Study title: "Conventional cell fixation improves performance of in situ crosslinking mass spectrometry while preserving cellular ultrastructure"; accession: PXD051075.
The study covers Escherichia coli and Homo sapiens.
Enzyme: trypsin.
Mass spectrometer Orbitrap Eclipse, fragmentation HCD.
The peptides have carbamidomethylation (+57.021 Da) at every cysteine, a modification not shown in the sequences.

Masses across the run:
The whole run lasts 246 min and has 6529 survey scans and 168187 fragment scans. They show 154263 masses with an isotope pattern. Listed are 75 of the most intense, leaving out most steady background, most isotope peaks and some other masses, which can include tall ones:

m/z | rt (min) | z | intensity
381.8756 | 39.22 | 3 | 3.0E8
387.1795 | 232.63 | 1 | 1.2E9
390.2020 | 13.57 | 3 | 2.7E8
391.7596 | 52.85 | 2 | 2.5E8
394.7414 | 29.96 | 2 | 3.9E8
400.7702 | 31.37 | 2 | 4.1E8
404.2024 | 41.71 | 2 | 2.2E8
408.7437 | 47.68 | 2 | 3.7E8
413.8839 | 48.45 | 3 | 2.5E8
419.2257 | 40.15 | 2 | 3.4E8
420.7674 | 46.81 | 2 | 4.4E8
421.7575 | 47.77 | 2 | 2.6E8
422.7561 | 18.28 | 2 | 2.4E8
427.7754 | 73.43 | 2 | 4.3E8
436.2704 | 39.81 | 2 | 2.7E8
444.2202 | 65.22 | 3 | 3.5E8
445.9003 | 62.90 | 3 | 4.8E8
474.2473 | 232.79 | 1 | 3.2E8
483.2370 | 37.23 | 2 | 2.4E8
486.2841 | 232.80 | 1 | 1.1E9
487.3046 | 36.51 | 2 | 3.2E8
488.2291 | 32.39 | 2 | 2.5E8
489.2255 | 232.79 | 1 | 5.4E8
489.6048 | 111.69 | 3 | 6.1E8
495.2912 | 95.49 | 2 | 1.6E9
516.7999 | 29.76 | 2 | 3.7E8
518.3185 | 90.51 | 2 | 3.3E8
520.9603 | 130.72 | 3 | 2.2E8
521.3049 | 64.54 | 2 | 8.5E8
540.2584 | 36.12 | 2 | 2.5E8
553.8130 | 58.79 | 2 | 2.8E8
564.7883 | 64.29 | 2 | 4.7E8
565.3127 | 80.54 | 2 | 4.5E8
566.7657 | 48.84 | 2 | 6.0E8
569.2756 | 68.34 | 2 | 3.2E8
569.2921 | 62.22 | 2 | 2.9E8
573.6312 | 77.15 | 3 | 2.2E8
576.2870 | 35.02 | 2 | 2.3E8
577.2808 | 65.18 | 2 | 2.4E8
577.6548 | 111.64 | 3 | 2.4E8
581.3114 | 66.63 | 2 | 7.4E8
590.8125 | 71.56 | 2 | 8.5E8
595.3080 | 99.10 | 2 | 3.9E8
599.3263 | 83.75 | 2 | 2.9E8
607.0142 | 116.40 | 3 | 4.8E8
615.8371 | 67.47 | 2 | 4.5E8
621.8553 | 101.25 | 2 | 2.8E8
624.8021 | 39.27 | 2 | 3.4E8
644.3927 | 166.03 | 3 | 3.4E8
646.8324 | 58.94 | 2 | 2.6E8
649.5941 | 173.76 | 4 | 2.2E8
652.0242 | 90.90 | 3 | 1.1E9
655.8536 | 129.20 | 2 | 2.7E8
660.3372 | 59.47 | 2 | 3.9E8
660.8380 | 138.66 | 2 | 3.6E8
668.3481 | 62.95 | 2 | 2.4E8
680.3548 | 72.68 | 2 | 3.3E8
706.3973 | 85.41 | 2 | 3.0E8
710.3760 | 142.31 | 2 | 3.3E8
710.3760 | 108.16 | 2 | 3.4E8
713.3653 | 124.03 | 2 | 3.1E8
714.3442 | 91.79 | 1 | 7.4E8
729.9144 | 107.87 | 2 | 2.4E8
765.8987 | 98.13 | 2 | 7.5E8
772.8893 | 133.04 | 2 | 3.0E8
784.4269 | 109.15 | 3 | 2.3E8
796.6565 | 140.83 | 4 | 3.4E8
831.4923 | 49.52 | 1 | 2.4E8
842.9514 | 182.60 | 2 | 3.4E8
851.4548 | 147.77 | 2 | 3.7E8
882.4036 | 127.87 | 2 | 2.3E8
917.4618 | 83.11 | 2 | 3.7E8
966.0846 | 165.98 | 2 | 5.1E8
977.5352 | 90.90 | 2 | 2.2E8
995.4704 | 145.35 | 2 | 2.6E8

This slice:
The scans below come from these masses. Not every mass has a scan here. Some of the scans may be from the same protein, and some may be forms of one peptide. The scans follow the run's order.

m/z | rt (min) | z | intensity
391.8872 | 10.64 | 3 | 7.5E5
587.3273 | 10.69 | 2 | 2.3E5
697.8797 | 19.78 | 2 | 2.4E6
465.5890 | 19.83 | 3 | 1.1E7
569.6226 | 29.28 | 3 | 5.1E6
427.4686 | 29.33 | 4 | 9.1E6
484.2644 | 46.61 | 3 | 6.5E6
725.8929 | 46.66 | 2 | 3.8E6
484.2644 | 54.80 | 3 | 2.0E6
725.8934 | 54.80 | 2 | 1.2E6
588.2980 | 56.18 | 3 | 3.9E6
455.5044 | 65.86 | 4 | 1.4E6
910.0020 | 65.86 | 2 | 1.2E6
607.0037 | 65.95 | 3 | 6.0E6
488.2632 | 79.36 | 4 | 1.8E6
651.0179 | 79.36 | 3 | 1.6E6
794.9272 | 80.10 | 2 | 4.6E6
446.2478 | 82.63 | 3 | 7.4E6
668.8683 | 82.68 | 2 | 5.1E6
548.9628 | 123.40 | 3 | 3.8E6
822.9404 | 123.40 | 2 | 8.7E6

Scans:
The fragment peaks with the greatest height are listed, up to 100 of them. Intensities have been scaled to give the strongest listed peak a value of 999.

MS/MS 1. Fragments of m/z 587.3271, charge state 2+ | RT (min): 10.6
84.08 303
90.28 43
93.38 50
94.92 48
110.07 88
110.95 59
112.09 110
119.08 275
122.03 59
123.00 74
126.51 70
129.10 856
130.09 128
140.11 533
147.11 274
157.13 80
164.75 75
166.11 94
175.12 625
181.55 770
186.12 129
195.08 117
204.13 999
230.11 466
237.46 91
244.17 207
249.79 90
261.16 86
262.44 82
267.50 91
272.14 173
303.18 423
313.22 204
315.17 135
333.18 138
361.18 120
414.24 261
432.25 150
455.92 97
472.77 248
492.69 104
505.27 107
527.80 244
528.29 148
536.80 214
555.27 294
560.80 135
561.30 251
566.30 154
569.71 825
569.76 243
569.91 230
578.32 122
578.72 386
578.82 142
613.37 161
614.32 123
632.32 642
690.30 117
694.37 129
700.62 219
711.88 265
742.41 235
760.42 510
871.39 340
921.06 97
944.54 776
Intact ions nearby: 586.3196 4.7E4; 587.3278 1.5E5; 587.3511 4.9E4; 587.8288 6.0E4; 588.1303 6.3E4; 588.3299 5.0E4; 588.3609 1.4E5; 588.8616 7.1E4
Sequence: TQK[+56.0262]KAEVEGK
Chance of being right: 90%
Alternatives: n/a
Annotated peaks: 84.08 imm K-NH3; 129.10 y1-H2O; 130.09 y1-NH3; 147.11 y1; 186.12 y2-H2O; 204.13 y2; 230.11 b2; 313.22 int(K[+56.0262]K); 315.17 y3-H2O; 333.18 y3; 414.24 b3; 432.25 y4; 472.77 y8^2; 505.27 b9-H2O^2; 527.80 y9-H2O^2; 528.29 y9-NH3^2; 536.80 y9^2; 578.32 parent-H2O^2; 578.82 parent-NH3^2; 613.37 b5; 614.32 y6-H2O; 632.32 y6; 742.41 b6; 760.42 y7; 944.54 y8

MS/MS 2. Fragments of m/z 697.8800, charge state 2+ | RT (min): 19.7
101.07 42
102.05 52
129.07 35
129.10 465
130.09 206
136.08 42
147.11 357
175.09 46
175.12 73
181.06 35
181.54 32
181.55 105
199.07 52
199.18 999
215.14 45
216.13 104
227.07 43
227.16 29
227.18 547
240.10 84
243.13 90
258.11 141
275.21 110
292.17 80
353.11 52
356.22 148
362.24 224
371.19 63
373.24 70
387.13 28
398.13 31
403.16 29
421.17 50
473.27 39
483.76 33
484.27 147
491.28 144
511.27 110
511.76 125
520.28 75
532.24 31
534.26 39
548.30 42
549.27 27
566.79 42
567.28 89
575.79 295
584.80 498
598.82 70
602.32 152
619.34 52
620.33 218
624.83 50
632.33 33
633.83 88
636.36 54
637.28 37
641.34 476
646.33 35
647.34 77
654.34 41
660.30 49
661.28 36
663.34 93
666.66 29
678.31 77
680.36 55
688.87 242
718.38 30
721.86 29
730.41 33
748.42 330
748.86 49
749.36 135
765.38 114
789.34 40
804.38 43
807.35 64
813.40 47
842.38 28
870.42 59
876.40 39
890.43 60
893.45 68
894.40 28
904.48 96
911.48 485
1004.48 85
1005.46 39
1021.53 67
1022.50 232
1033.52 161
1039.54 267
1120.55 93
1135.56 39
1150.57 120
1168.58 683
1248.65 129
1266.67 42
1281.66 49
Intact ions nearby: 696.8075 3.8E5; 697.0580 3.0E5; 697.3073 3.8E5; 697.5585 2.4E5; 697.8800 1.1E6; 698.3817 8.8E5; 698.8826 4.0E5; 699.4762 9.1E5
Sequence: LLEQYKEESKK
Chance of being right: 99%
Alternatives: n/a
Annotated peaks: 101.07 imm Q; 102.05 imm E; 129.10 y1-H2O; 130.09 y1-NH3; 136.08 imm Y; 147.11 y1; 199.18 a2; 215.14 int(LE-CO); 216.13 int(SK); 227.18 b2; 240.10 int(EQ-H2O); 243.13 int(LE); 258.11 int(EQ); 275.21 y2; 292.17 int(YK); 356.22 b3; 362.24 y3; 371.19 int(LEQ); 403.16 int(EQY-H2O); 421.17 int(EQY); 473.27 y4-H2O; 484.27 b4; 491.28 y4; 511.27 y8-H2O^2; 511.76 y8-NH3^2; 520.28 y8^2; 534.26 int(LEQY); 549.27 int(EQYK); 575.79 y9-H2O^2; 584.80 y9^2; 602.32 y5-H2O; 619.34 a5; 620.33 y5; 624.83 b10^2; 632.33 y10-H2O^2; 641.34 y10^2; 647.34 b5; 688.87 parent-H2O^2; 730.41 y6-H2O; 748.42 y6; 904.48 b7; 911.48 y7; 1021.53 y8-H2O; 1033.52 b8; 1039.54 y8; 1120.55 b9; 1150.57 y9-H2O; 1168.58 y9; 1248.65 b10; 1281.66 y10

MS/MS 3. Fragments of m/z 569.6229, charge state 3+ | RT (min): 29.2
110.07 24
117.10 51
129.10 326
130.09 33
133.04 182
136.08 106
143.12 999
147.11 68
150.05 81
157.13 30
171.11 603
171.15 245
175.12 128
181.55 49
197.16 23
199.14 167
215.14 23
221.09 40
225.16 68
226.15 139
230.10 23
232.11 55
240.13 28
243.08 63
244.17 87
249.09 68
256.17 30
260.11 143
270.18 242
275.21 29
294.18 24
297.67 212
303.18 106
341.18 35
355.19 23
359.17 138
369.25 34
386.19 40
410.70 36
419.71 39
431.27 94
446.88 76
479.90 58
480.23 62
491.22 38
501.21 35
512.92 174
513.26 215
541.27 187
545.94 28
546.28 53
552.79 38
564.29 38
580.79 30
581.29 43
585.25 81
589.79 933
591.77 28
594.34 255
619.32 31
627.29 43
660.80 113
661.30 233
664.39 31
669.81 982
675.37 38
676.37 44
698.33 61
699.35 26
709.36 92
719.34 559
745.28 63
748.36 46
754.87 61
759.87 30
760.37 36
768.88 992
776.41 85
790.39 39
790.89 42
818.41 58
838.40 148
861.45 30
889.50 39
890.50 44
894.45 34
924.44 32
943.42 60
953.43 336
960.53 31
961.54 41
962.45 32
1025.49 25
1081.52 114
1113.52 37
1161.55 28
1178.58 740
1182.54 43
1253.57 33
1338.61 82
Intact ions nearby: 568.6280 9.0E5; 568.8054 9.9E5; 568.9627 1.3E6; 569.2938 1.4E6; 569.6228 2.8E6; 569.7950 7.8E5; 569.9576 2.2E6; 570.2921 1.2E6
Sequence: AVVVCPKDEDYKQR
Chance of being right: 99%
Alternatives: n/a
Annotated peaks: 133.04 imm C(cam); 136.08 imm Y; 143.12 a2; 171.11 b2; 171.15 int(VV-CO); 175.12 y1; 199.14 int(VV); 226.15 int(PK); 232.11 int(VC-CO); 260.11 int(VC); 270.18 b3; 297.67 y4^2; 303.18 y2; 341.18 int(PKD); 355.19 y5^2; 359.17 int(VVC); 369.25 b4; 386.19 int(CPK); 410.70 y6-H2O^2; 419.71 y6^2; 431.27 y3; 479.90 y11^3; 480.23 y11^3 M+1; 501.21 int(CPKD); 512.92 y12^3; 513.26 y12^3 M+1; 541.27 y8^2; 545.94 y13^3; 546.28 y13^3 M+1; 580.79 y9-H2O^2; 581.29 y9-NH3^2; 585.25 int(PKDED); 589.79 y9^2; 594.34 y4; 660.80 y10-H2O^2; 661.30 y10-NH3^2; 669.81 y10^2; 709.36 y5; 719.34 y11^2; 759.87 y12-H2O^2; 760.37 y12-NH3^2; 768.88 y12^2; 818.41 y13^2; 838.40 y6; 953.43 y7; 1081.52 y8; 1113.52 b10; 1161.55 y9-NH3; 1178.58 y9; 1338.61 y10

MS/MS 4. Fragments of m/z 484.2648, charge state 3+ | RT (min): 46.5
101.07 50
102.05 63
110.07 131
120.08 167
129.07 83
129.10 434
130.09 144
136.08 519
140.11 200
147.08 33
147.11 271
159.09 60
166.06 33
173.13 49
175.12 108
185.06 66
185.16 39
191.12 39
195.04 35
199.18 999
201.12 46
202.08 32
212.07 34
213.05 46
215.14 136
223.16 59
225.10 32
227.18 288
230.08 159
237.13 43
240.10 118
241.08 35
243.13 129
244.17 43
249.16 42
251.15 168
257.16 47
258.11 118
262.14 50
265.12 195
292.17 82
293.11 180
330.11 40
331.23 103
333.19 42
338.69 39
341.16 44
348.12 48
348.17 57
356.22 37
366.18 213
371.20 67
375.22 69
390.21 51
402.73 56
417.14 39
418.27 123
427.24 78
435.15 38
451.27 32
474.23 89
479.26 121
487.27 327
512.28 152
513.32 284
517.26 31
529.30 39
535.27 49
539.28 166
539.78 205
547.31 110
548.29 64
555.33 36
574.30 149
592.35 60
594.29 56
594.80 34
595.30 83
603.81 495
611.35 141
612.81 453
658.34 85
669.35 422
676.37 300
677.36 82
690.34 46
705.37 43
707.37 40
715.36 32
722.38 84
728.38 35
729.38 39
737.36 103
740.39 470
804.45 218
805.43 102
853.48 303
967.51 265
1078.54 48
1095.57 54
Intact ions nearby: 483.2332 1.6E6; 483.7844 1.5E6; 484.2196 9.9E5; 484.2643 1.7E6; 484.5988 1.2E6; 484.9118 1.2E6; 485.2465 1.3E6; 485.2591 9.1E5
Compared with scan 2, the neutral mass is about 56.03 Da heavier. Recurring here: scan 2's b2, b3 and y1. Shifted by that mass: that scan's y2 to 331.23, y3 to 418.27, y4 to 547.31, y6 to 804.45, y7 to 967.51.
Sequence: LLEQYKEESK[+56.0262]K
Chance of being right: 90%
Alternatives: n/a
Annotated peaks: 101.07 imm Q; 102.05 imm E; 129.10 y1-H2O; 130.09 y1-NH3; 136.08 imm Y; 147.11 y1; 199.18 a2; 201.12 y3-NH3^2; 215.14 int(LE-CO); 227.18 b2; 240.10 int(EQ-H2O); 243.13 int(LE); 258.11 int(EQ); 292.17 int(YK); 331.23 y2; 356.22 b3; 371.20 int(LEQ); 402.73 y6^2; 418.27 y3; 517.26 b8^2; 529.30 y4-H2O; 539.28 y8-H2O^2; 539.78 y8-NH3^2; 547.31 y4; 548.29 y8^2; 603.81 y9-H2O^2; 612.81 y9^2; 658.34 y5-H2O; 669.35 y10^2; 804.45 y6; 967.51 y7; 1078.54 y8-NH3; 1095.57 y8

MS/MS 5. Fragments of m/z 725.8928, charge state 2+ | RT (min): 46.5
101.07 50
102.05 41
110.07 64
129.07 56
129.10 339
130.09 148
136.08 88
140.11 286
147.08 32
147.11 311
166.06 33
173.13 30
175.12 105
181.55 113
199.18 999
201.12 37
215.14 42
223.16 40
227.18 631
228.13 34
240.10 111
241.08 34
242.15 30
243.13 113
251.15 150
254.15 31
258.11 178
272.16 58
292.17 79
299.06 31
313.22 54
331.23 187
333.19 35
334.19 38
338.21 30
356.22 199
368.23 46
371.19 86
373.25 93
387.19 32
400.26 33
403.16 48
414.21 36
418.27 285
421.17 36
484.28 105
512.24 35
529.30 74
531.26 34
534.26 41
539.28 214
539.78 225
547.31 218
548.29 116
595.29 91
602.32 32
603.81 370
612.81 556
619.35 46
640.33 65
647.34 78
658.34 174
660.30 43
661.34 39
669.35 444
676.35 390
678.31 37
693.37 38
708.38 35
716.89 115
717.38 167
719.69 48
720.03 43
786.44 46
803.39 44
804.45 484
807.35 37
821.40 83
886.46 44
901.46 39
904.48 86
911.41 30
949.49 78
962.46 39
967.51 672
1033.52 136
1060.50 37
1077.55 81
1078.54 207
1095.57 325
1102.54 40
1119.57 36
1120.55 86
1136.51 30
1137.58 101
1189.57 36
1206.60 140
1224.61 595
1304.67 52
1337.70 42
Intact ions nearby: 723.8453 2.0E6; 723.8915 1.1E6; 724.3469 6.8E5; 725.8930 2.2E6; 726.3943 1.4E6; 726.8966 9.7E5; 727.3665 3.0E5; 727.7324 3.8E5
The same neutral mass as scan 4, at another charge and at about the same time. Shared peaks include scan 4's y3, y4, y6, y7, y8, y8^2, y9^2 and y10^2.
Sequence: LLEQYKEESK[+56.0262]K
Chance of being right: 90%
Alternatives: n/a
Annotated peaks: 101.07 imm Q; 102.05 imm E; 129.10 y1-H2O; 130.09 y1-NH3; 136.08 imm Y; 147.11 y1; 199.18 a2; 215.14 int(LE-CO); 227.18 b2; 240.10 int(EQ-H2O); 243.13 int(LE); 254.15 int(SK[+56.0262]-H2O); 258.11 int(EQ); 272.16 int(SK[+56.0262]); 292.17 int(YK); 313.22 y2-H2O; 331.23 y2; 338.21 b3-H2O; 356.22 b3; 371.19 int(LEQ); 387.19 int(KEE); 400.26 y3-H2O; 403.16 int(EQY-H2O); 418.27 y3; 421.17 int(EQY); 484.28 b4; 529.30 y4-H2O; 534.26 int(LEQY); 539.28 y8-H2O^2; 539.78 y8-NH3^2; 547.31 y4; 548.29 y8^2; 603.81 y9-H2O^2; 612.81 y9^2; 619.35 a5; 647.34 b5; 658.34 y5-H2O; 669.35 y10^2; 676.35 y5; 716.89 parent-H2O^2; 717.38 parent-NH3^2; 786.44 y6-H2O; 804.45 y6; 886.46 b7-H2O; 904.48 b7; 967.51 y7; 1033.52 b8; 1077.55 y8-H2O; 1078.54 y8-NH3; 1095.57 y8; 1102.54 b9-H2O; 1120.55 b9; 1206.60 y9-H2O; 1224.61 y9; 1304.67 b10; 1337.70 y10

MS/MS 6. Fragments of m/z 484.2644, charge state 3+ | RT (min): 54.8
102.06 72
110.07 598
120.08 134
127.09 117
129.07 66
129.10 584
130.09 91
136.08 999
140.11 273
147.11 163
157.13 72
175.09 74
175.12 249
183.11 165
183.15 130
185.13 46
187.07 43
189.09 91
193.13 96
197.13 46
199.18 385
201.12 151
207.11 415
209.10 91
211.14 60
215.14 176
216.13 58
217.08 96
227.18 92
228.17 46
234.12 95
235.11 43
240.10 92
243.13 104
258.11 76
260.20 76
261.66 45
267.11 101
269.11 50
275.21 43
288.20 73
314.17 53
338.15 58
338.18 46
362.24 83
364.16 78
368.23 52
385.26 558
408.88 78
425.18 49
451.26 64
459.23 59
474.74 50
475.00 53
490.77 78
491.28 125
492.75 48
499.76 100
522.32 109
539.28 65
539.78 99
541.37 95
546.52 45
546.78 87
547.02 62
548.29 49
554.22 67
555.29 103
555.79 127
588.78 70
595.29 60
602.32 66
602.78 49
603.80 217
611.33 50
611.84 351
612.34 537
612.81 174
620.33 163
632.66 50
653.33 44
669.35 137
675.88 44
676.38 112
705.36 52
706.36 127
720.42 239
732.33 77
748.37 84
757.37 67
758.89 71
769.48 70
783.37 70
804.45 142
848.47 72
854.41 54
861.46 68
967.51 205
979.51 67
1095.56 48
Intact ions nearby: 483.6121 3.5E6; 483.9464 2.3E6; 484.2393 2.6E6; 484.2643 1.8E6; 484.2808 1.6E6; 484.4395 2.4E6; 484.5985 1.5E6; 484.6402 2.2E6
Same neutral mass as scan 5, in a different charge state, but 8 min later. A modification may sit on another residue here, which would move the fragments between the two sites. Recurring here: that scan's b2, y1, y6, y7, y8, y8^2, y9^2 and y10^2.
Sequence: LLEQYK[+56.0262]EESKK
Chance of being right: 90%
Alternatives: n/a
Annotated peaks: 102.06 imm E; 129.10 y1-H2O; 130.09 y1-NH3; 136.08 imm Y; 147.11 y1; 199.18 a2; 227.18 b2; 275.21 y2; 362.24 y3; 408.88 y9^3; 491.28 y4; 539.28 y8-H2O^2; 539.78 y8-NH3^2; 548.29 y8^2; 602.32 y5-H2O; 603.80 y9-H2O^2; 612.81 y9^2; 620.33 y5; 669.35 y10^2; 804.45 y6; 967.51 y7; 1095.56 y8

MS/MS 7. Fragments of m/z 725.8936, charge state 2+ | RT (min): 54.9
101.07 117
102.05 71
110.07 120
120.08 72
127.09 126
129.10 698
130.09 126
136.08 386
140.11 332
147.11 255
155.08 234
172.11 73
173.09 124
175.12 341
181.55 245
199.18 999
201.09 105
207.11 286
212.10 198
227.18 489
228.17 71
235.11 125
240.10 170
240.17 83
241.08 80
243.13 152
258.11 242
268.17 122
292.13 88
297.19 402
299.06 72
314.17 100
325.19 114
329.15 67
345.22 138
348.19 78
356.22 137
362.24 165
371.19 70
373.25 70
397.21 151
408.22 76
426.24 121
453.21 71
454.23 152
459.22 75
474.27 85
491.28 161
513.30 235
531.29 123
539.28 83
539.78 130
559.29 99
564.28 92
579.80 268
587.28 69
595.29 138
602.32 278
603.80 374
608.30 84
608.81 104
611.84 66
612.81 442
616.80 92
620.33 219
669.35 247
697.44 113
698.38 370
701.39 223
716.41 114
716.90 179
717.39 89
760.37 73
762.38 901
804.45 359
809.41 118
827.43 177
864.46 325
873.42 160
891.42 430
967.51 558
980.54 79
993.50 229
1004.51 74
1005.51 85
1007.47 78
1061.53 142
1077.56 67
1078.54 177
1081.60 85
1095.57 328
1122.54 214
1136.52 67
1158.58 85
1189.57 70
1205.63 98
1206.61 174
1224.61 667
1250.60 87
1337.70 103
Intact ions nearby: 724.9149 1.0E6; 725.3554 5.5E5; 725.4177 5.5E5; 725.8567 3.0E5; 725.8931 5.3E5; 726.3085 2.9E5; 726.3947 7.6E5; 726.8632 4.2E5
The same neutral mass as scan 4, at another charge, but 8 min later. A modification may sit on another residue here, which would move the fragments between the two sites. Recurring here: that scan's b2, b3, y1, y6, y7, y8, y9^2 and y10^2.
Sequence: LLEQYK[+56.0262]EESKK
Chance of being right: 90%
Alternatives: n/a
Annotated peaks: 101.07 imm Q; 102.05 imm E; 129.10 y1-H2O; 130.09 y1-NH3; 136.08 imm Y; 147.11 y1; 199.18 a2; 227.18 b2; 356.22 b3; 362.24 y3; 371.19 int(LEQ); 491.28 y4; 539.28 y8-H2O^2; 539.78 y8-NH3^2; 603.80 y9-H2O^2; 612.81 y9^2; 620.33 y5; 669.35 y10^2; 804.45 y6; 967.51 y7; 1077.56 y8-H2O; 1078.54 y8-NH3; 1095.57 y8; 1158.58 b9-H2O; 1206.61 y9-H2O; 1224.61 y9; 1337.70 y10

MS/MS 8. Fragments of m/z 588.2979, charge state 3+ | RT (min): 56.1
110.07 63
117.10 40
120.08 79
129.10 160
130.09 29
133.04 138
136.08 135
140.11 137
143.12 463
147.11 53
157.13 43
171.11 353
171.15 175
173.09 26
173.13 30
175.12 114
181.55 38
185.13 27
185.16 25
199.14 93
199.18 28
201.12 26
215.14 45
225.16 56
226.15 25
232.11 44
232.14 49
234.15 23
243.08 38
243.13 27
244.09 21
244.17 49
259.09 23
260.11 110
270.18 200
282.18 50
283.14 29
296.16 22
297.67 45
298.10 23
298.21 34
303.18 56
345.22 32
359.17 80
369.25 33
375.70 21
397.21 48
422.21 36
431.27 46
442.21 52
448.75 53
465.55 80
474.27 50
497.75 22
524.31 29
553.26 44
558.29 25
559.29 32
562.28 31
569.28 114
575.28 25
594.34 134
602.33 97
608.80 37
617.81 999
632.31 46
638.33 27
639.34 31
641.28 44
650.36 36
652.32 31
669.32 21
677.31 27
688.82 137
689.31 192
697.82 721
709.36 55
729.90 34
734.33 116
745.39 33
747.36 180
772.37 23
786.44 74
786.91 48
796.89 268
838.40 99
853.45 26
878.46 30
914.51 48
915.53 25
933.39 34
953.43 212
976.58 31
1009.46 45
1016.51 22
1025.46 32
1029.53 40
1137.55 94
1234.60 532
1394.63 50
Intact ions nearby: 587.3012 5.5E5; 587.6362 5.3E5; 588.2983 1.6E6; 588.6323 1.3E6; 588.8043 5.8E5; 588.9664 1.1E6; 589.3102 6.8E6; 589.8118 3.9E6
Compared with scan 3, the neutral mass is about 56.03 Da heavier. Recurring here: scan 3's y1, y2, y3, y4, y4^2, y5, y6 and y7. Shifted by that mass, divided by the ion's charge: that scan's y8 to 1137.55, y8^2 to 569.28, y9 to 1234.60, y9^2 to 617.81, y10 to 1394.63.
Sequence: AVVVCPK[+56.0262]DEDYKQR
Chance of being right: 90%
Alternatives: n/a
Annotated peaks: 133.04 imm C(cam); 136.08 imm Y; 143.12 a2; 171.11 b2; 171.15 int(VV-CO); 175.12 y1; 199.14 int(VV); 232.11 int(VC-CO); 260.11 int(VC); 270.18 b3; 282.18 int(PK[+56.0262]); 297.67 y4^2; 298.21 int(VVV); 303.18 y2; 359.17 int(VVC); 369.25 b4; 397.21 int(PK[+56.0262]D); 431.27 y3; 442.21 int(CPK[+56.0262]); 569.28 y8^2; 594.34 y4; 608.80 y9-H2O^2; 617.81 y9^2; 641.28 int(PK[+56.0262]DED); 688.82 y10-H2O^2; 689.31 y10-NH3^2; 697.82 y10^2; 709.36 y5; 747.36 y11^2; 796.89 y12^2; 838.40 y6; 953.43 y7; 1137.55 y8; 1234.60 y9; 1394.63 y10

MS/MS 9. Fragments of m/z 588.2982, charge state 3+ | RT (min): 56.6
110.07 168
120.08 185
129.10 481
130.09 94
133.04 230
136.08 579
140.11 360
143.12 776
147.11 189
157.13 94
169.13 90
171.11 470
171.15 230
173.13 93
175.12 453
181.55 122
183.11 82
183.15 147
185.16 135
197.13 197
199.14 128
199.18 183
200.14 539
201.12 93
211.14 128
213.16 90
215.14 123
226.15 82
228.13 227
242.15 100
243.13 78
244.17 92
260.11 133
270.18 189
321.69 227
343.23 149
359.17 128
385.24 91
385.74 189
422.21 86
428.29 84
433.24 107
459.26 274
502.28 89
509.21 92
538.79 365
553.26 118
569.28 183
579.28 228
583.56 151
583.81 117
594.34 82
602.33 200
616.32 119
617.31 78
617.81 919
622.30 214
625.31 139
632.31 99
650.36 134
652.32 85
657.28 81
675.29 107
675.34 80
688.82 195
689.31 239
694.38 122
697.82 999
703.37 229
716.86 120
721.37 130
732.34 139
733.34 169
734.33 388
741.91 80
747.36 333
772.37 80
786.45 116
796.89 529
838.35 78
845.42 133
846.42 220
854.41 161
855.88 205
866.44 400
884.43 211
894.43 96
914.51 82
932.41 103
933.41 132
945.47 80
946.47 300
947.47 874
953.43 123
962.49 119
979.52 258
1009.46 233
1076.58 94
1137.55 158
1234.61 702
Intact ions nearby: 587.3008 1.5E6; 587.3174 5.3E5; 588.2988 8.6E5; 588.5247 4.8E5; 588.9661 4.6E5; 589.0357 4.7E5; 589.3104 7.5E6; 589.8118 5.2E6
The same precursor as scan 8. A modification may sit on another residue here, which would move the fragments between the two sites. Recurring here: that scan's y1, y8, y8^2, y9, y9^2, y10^2, y11^2 and y12^2.
Sequence: AVVVCPKDEDYK[+56.0262]QR
Chance of being right: 60%
Alternatives: AVVVCPK[+56.0262]DEDYKQR, probability 5%
Same sequence; the site is what is uncertain.
Annotated peaks (best match): 133.04 imm C(cam); 136.08 imm Y; 143.12 a2; 171.11 b2; 175.12 y1; 270.18 b3; 359.17 int(VVC); 569.28 y8^2; 617.81 y9^2; 650.36 y4; 688.82 y10-H2O^2; 689.31 y10-NH3^2; 697.82 y10^2; 747.36 y11^2; 796.89 y12^2; 846.42 y13^2; 894.43 y6; 1009.46 y7; 1137.55 y8; 1234.61 y9

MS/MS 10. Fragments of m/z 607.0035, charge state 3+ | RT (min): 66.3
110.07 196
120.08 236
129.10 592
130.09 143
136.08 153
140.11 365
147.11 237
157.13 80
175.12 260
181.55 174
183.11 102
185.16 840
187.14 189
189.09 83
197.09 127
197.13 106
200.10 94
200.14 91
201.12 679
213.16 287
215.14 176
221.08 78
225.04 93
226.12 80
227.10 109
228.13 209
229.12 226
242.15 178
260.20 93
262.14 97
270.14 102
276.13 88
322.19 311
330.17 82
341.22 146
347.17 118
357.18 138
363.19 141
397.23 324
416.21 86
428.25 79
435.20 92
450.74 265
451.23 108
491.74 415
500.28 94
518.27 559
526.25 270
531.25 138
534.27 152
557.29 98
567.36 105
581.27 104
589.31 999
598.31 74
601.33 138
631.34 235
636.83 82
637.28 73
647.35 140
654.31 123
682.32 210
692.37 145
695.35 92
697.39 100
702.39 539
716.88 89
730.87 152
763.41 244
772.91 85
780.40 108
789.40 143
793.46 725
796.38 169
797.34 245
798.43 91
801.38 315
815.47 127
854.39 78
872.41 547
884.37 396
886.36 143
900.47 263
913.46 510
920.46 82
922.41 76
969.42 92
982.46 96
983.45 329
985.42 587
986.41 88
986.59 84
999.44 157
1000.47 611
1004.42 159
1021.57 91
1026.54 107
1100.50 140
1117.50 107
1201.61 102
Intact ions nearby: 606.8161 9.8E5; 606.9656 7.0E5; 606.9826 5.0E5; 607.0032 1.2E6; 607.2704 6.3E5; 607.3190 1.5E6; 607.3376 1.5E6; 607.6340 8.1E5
Sequence: KAEVEGK[+56.0262]DLPEHAVLK
Chance of being right: 90%
Alternatives: n/a
Annotated peaks: 110.07 imm H; 129.10 y1-H2O; 130.09 y1-NH3; 147.11 y1; 183.11 b2-NH3; 200.14 b2; 260.20 y2; 270.14 b5-H2O^2; 397.23 y7^2; 428.25 b4; 557.29 b5; 567.36 y5; 601.33 parent-NH3^3; 695.35 b12^2; 730.87 b13^2; 780.40 b14^2; 793.46 y7; 798.43 b7; 913.46 b8; 1021.57 y9; 1026.54 b9

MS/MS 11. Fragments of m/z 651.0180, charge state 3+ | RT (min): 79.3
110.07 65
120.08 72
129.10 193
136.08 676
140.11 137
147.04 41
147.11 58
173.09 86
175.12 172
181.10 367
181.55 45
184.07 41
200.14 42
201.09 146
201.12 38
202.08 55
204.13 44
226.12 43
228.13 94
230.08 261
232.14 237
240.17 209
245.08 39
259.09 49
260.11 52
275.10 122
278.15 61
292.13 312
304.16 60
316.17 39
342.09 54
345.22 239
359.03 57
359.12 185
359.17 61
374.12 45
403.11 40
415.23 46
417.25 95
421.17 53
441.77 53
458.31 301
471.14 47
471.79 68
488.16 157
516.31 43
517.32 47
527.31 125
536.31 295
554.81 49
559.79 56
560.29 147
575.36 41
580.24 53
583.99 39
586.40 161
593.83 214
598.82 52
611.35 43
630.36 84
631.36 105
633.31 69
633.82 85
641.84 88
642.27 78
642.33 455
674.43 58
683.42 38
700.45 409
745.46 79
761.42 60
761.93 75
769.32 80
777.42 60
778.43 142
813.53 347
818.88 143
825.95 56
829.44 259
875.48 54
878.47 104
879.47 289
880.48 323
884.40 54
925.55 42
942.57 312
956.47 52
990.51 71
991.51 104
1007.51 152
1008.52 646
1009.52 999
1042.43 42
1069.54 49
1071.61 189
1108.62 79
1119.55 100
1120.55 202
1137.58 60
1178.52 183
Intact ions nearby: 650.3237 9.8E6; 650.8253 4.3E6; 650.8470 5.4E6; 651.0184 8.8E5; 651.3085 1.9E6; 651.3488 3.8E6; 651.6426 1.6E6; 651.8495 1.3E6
Sequence: AEVEGKDLPEHAVLK[+56.0262]MK picked at isotope +1
Chance of being right: 40%
Alternatives: n/a
Annotated peaks: 110.07 imm H; 129.10 y1-H2O; 147.11 y1; 173.09 a2; 201.09 b2; 278.15 y2; 441.77 y7^2; 554.81 y9^2; 575.36 y4; 583.99 y15^3; 611.35 y10^2; 674.43 y5; 745.46 y6; 761.42 y13^2; 761.93 y13^2 M+1; 825.95 y14^2; 875.48 y15^2; 1108.62 y9

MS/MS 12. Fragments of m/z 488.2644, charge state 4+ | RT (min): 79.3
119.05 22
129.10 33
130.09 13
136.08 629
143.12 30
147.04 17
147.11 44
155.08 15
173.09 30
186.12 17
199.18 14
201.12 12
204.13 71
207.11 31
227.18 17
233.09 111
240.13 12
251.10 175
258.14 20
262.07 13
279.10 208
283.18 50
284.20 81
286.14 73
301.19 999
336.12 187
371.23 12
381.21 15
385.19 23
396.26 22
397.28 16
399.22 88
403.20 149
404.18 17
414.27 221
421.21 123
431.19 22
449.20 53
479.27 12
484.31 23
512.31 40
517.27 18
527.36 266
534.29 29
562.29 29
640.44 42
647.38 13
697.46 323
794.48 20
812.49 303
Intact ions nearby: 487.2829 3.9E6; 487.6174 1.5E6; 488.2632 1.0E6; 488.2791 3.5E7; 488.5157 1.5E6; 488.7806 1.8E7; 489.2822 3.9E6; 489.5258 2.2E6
Sequence: TVNDYTHALLRHDPLGK
Chance of being right: 40%
Alternatives: n/a
Annotated peaks: 129.10 y1-H2O; 130.09 y1-NH3; 136.08 imm Y; 147.11 y1; 186.12 y2-H2O; 201.12 b2; 204.13 y2; 396.26 y4-H2O; 414.27 y4

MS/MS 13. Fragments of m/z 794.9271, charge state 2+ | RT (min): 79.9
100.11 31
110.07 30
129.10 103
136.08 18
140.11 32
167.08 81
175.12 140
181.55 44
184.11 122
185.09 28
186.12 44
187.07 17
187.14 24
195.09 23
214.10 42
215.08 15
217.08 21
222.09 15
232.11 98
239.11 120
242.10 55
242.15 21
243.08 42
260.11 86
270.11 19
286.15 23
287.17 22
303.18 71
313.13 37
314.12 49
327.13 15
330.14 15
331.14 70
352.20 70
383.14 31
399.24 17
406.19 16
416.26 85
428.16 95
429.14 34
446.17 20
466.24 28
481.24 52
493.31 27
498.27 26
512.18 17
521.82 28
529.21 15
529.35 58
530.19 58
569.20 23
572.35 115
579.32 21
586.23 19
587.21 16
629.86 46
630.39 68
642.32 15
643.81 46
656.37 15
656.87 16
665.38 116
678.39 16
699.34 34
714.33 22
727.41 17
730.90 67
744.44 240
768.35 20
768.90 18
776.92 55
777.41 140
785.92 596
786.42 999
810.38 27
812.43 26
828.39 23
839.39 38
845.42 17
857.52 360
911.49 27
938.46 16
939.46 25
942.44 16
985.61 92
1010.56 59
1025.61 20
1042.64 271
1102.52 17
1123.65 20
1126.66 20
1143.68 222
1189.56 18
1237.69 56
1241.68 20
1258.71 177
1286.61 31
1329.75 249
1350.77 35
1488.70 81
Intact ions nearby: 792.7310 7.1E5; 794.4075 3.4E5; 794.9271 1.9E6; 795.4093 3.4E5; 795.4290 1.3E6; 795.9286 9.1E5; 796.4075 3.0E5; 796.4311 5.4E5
Sequence: QMADTGKLNTLLQR
Chance of being right: 99%
Alternatives: n/a
Annotated peaks: 175.12 y1; 186.12 int(GK); 187.07 int(AD); 217.08 int(DT); 232.11 a2; 242.10 b2-H2O; 242.15 int(LQ); 243.08 b2-NH3; 260.11 b2; 286.15 y2-NH3; 287.17 int(TGK); 303.18 y2; 313.13 b3-H2O; 314.12 b3-NH3; 331.14 b3; 399.24 y3-NH3; 416.26 y3; 428.16 b4-H2O; 429.14 b4-NH3; 446.17 b4; 493.31 y8^2; 521.82 y9^2; 529.21 b5-H2O; 529.35 y4; 530.19 b5-NH3; 572.35 y10^2; 586.23 b6-H2O; 587.21 b6-NH3; 629.86 y11^2; 630.39 y5; 656.37 y12-H2O^2; 656.87 y12-NH3^2; 665.38 y12^2; 714.33 b7-H2O; 727.41 y6-NH3; 730.90 y13^2; 744.44 y6; 785.92 parent-H2O^2; 786.42 parent-NH3^2; 828.39 b8-NH3; 845.42 b8; 857.52 y7; 942.44 b9-NH3; 985.61 y8; 1025.61 y9-NH3; 1042.64 y9; 1126.66 y10-NH3; 1143.68 y10; 1241.68 y11-NH3; 1258.71 y11; 1329.75 y12

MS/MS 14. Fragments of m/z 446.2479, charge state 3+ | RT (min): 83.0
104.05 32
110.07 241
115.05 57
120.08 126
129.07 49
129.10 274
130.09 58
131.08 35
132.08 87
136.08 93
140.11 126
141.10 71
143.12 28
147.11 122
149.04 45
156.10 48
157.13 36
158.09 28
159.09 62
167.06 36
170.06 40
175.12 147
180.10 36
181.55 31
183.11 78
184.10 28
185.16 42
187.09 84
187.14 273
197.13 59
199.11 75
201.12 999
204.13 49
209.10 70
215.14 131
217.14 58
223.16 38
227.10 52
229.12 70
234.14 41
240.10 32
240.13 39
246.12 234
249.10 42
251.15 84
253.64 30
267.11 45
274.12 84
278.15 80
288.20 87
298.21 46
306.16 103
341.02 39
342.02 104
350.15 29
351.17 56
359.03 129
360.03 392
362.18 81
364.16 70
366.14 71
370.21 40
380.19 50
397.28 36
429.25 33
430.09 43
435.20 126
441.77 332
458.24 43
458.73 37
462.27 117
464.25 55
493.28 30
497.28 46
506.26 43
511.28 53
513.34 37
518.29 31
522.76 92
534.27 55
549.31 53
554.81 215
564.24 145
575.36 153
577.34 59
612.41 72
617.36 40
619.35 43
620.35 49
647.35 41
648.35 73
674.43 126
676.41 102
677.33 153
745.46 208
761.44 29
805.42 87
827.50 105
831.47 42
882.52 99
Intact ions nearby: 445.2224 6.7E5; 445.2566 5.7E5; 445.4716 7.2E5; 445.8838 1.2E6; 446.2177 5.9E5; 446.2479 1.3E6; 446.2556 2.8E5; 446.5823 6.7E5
Sequence: DLPEHAVLK[+56.0262]MK
Chance of being right: 90%
Alternatives: n/a
Annotated peaks: 104.05 imm M; 110.07 imm H; 129.10 y1-H2O; 130.09 y1-NH3; 147.11 y1; 201.12 a2; 229.12 b2; 278.15 y2; 364.16 int(PEH); 370.21 y9^3; 397.28 int(VLK[+56.0262]); 429.25 int(LK[+56.0262]M); 435.20 int(PEHA); 441.77 y7^2; 462.27 y3; 497.28 y8-H2O^2; 534.27 int(PEHAV); 554.81 y9^2; 575.36 y4; 647.35 int(PEHAVL); 674.43 y5; 745.46 y6; 882.52 y7

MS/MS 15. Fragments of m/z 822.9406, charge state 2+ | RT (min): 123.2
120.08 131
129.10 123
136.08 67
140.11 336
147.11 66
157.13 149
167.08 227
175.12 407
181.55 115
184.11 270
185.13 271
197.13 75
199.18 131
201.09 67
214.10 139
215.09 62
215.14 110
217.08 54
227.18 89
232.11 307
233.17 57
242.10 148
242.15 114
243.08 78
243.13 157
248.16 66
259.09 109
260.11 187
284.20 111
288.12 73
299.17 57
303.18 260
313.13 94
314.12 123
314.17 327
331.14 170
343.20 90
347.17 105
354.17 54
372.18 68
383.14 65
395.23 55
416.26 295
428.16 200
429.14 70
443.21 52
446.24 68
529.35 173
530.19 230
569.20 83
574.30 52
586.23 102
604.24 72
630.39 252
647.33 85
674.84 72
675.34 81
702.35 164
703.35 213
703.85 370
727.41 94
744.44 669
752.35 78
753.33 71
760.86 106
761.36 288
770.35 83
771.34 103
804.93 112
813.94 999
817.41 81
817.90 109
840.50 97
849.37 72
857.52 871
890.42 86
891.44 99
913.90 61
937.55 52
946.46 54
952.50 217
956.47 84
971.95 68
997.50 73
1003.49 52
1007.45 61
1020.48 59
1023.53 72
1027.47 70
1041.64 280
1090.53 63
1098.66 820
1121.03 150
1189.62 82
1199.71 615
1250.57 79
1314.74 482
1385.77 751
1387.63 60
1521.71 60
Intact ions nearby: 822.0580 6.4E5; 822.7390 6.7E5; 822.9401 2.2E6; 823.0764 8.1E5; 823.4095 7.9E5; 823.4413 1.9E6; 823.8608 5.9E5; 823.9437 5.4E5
Against scan 13, this peptide measures about 56.03 Da heavier. The peaks in common include that scan's b3, y1, y2, y3, y4, y5, y6 and y7. Moved by the same mass: scan 13's y8 to 1041.64, y9 to 1098.66, y10 to 1199.71, y11 to 1314.74, y12 to 1385.77.
Sequence: QMADTGK[+56.0262]LNTLLQR
Chance of being right: 90%
Alternatives: n/a
Annotated peaks: 175.12 y1; 197.13 int(TL-H2O); 199.18 int(LL-CO); 215.14 int(TL); 217.08 int(DT); 227.18 int(LL); 232.11 a2; 242.10 b2-H2O; 242.15 int(GK[+56.0262]); 243.08 b2-NH3; 260.11 b2; 288.12 int(ADT); 303.18 y2; 313.13 b3-H2O; 314.12 b3-NH3; 331.14 b3; 343.20 int(TGK[+56.0262]); 416.26 y3; 428.16 b4-H2O; 429.14 b4-NH3; 529.35 y4; 530.19 b5-NH3; 586.23 b6-H2O; 604.24 b6; 630.39 y5; 727.41 y6-NH3; 744.44 y6; 770.35 b7-H2O; 771.34 b7-NH3; 813.94 parent-H2O^2; 840.50 y7-NH3; 857.52 y7; 1041.64 y8; 1098.66 y9; 1199.71 y10; 1314.74 y11; 1385.77 y12

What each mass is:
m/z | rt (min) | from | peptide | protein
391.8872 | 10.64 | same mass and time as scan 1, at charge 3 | TQK[+56.0262]KAEVEGK | HNRNPU
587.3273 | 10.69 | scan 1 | TQK[+56.0262]KAEVEGK | HNRNPU
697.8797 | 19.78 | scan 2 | LLEQYKEESKK | HNRNPU
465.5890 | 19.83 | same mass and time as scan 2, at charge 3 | LLEQYKEESKK | HNRNPU
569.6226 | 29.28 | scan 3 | AVVVCPKDEDYKQR | HNRNPU
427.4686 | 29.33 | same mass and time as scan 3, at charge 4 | AVVVCPKDEDYKQR | HNRNPU
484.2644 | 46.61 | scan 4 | LLEQYKEESK[+56.0262]K | HNRNPU
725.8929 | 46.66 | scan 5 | LLEQYKEESK[+56.0262]K | HNRNPU
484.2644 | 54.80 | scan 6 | LLEQYK[+56.0262]EESKK | HNRNPU
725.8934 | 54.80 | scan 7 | LLEQYK[+56.0262]EESKK | HNRNPU
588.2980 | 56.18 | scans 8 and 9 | AVVVCPK[+56.0262]DEDYKQR | HNRNPU
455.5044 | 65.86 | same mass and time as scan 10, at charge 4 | KAEVEGK[+56.0262]DLPEHAVLK | HNRNPU
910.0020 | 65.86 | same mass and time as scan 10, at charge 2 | KAEVEGK[+56.0262]DLPEHAVLK | HNRNPU
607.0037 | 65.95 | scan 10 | KAEVEGK[+56.0262]DLPEHAVLK | HNRNPU
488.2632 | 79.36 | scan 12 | TVNDYTHALLRHDPLGK (only a guess) | -
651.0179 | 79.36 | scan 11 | AEVEGKDLPEHAVLK[+56.0262]MK picked at isotope +1 (only a guess) | HNRNPU, if the peptide is right
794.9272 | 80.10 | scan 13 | QMADTGKLNTLLQR | HNRNPU
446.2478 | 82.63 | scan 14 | DLPEHAVLK[+56.0262]MK | HNRNPU
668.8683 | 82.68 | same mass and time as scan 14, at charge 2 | DLPEHAVLK[+56.0262]MK | HNRNPU
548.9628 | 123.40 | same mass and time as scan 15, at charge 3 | QMADTGK[+56.0262]LNTLLQR | HNRNPU
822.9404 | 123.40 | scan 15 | QMADTGK[+56.0262]LNTLLQR | HNRNPU

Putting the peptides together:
- Scans 1, 2, 3, 4, 5, 6, 7, 8, 10, 13, 14 and 15: 6 peptides of Heterogeneous nuclear ribonucleoprotein U (HNRNPU, Q00839). These scans cover residues 545-558, 603-637 and 665-675 of its 825 residues. Scans 9 and 11 may belong here too.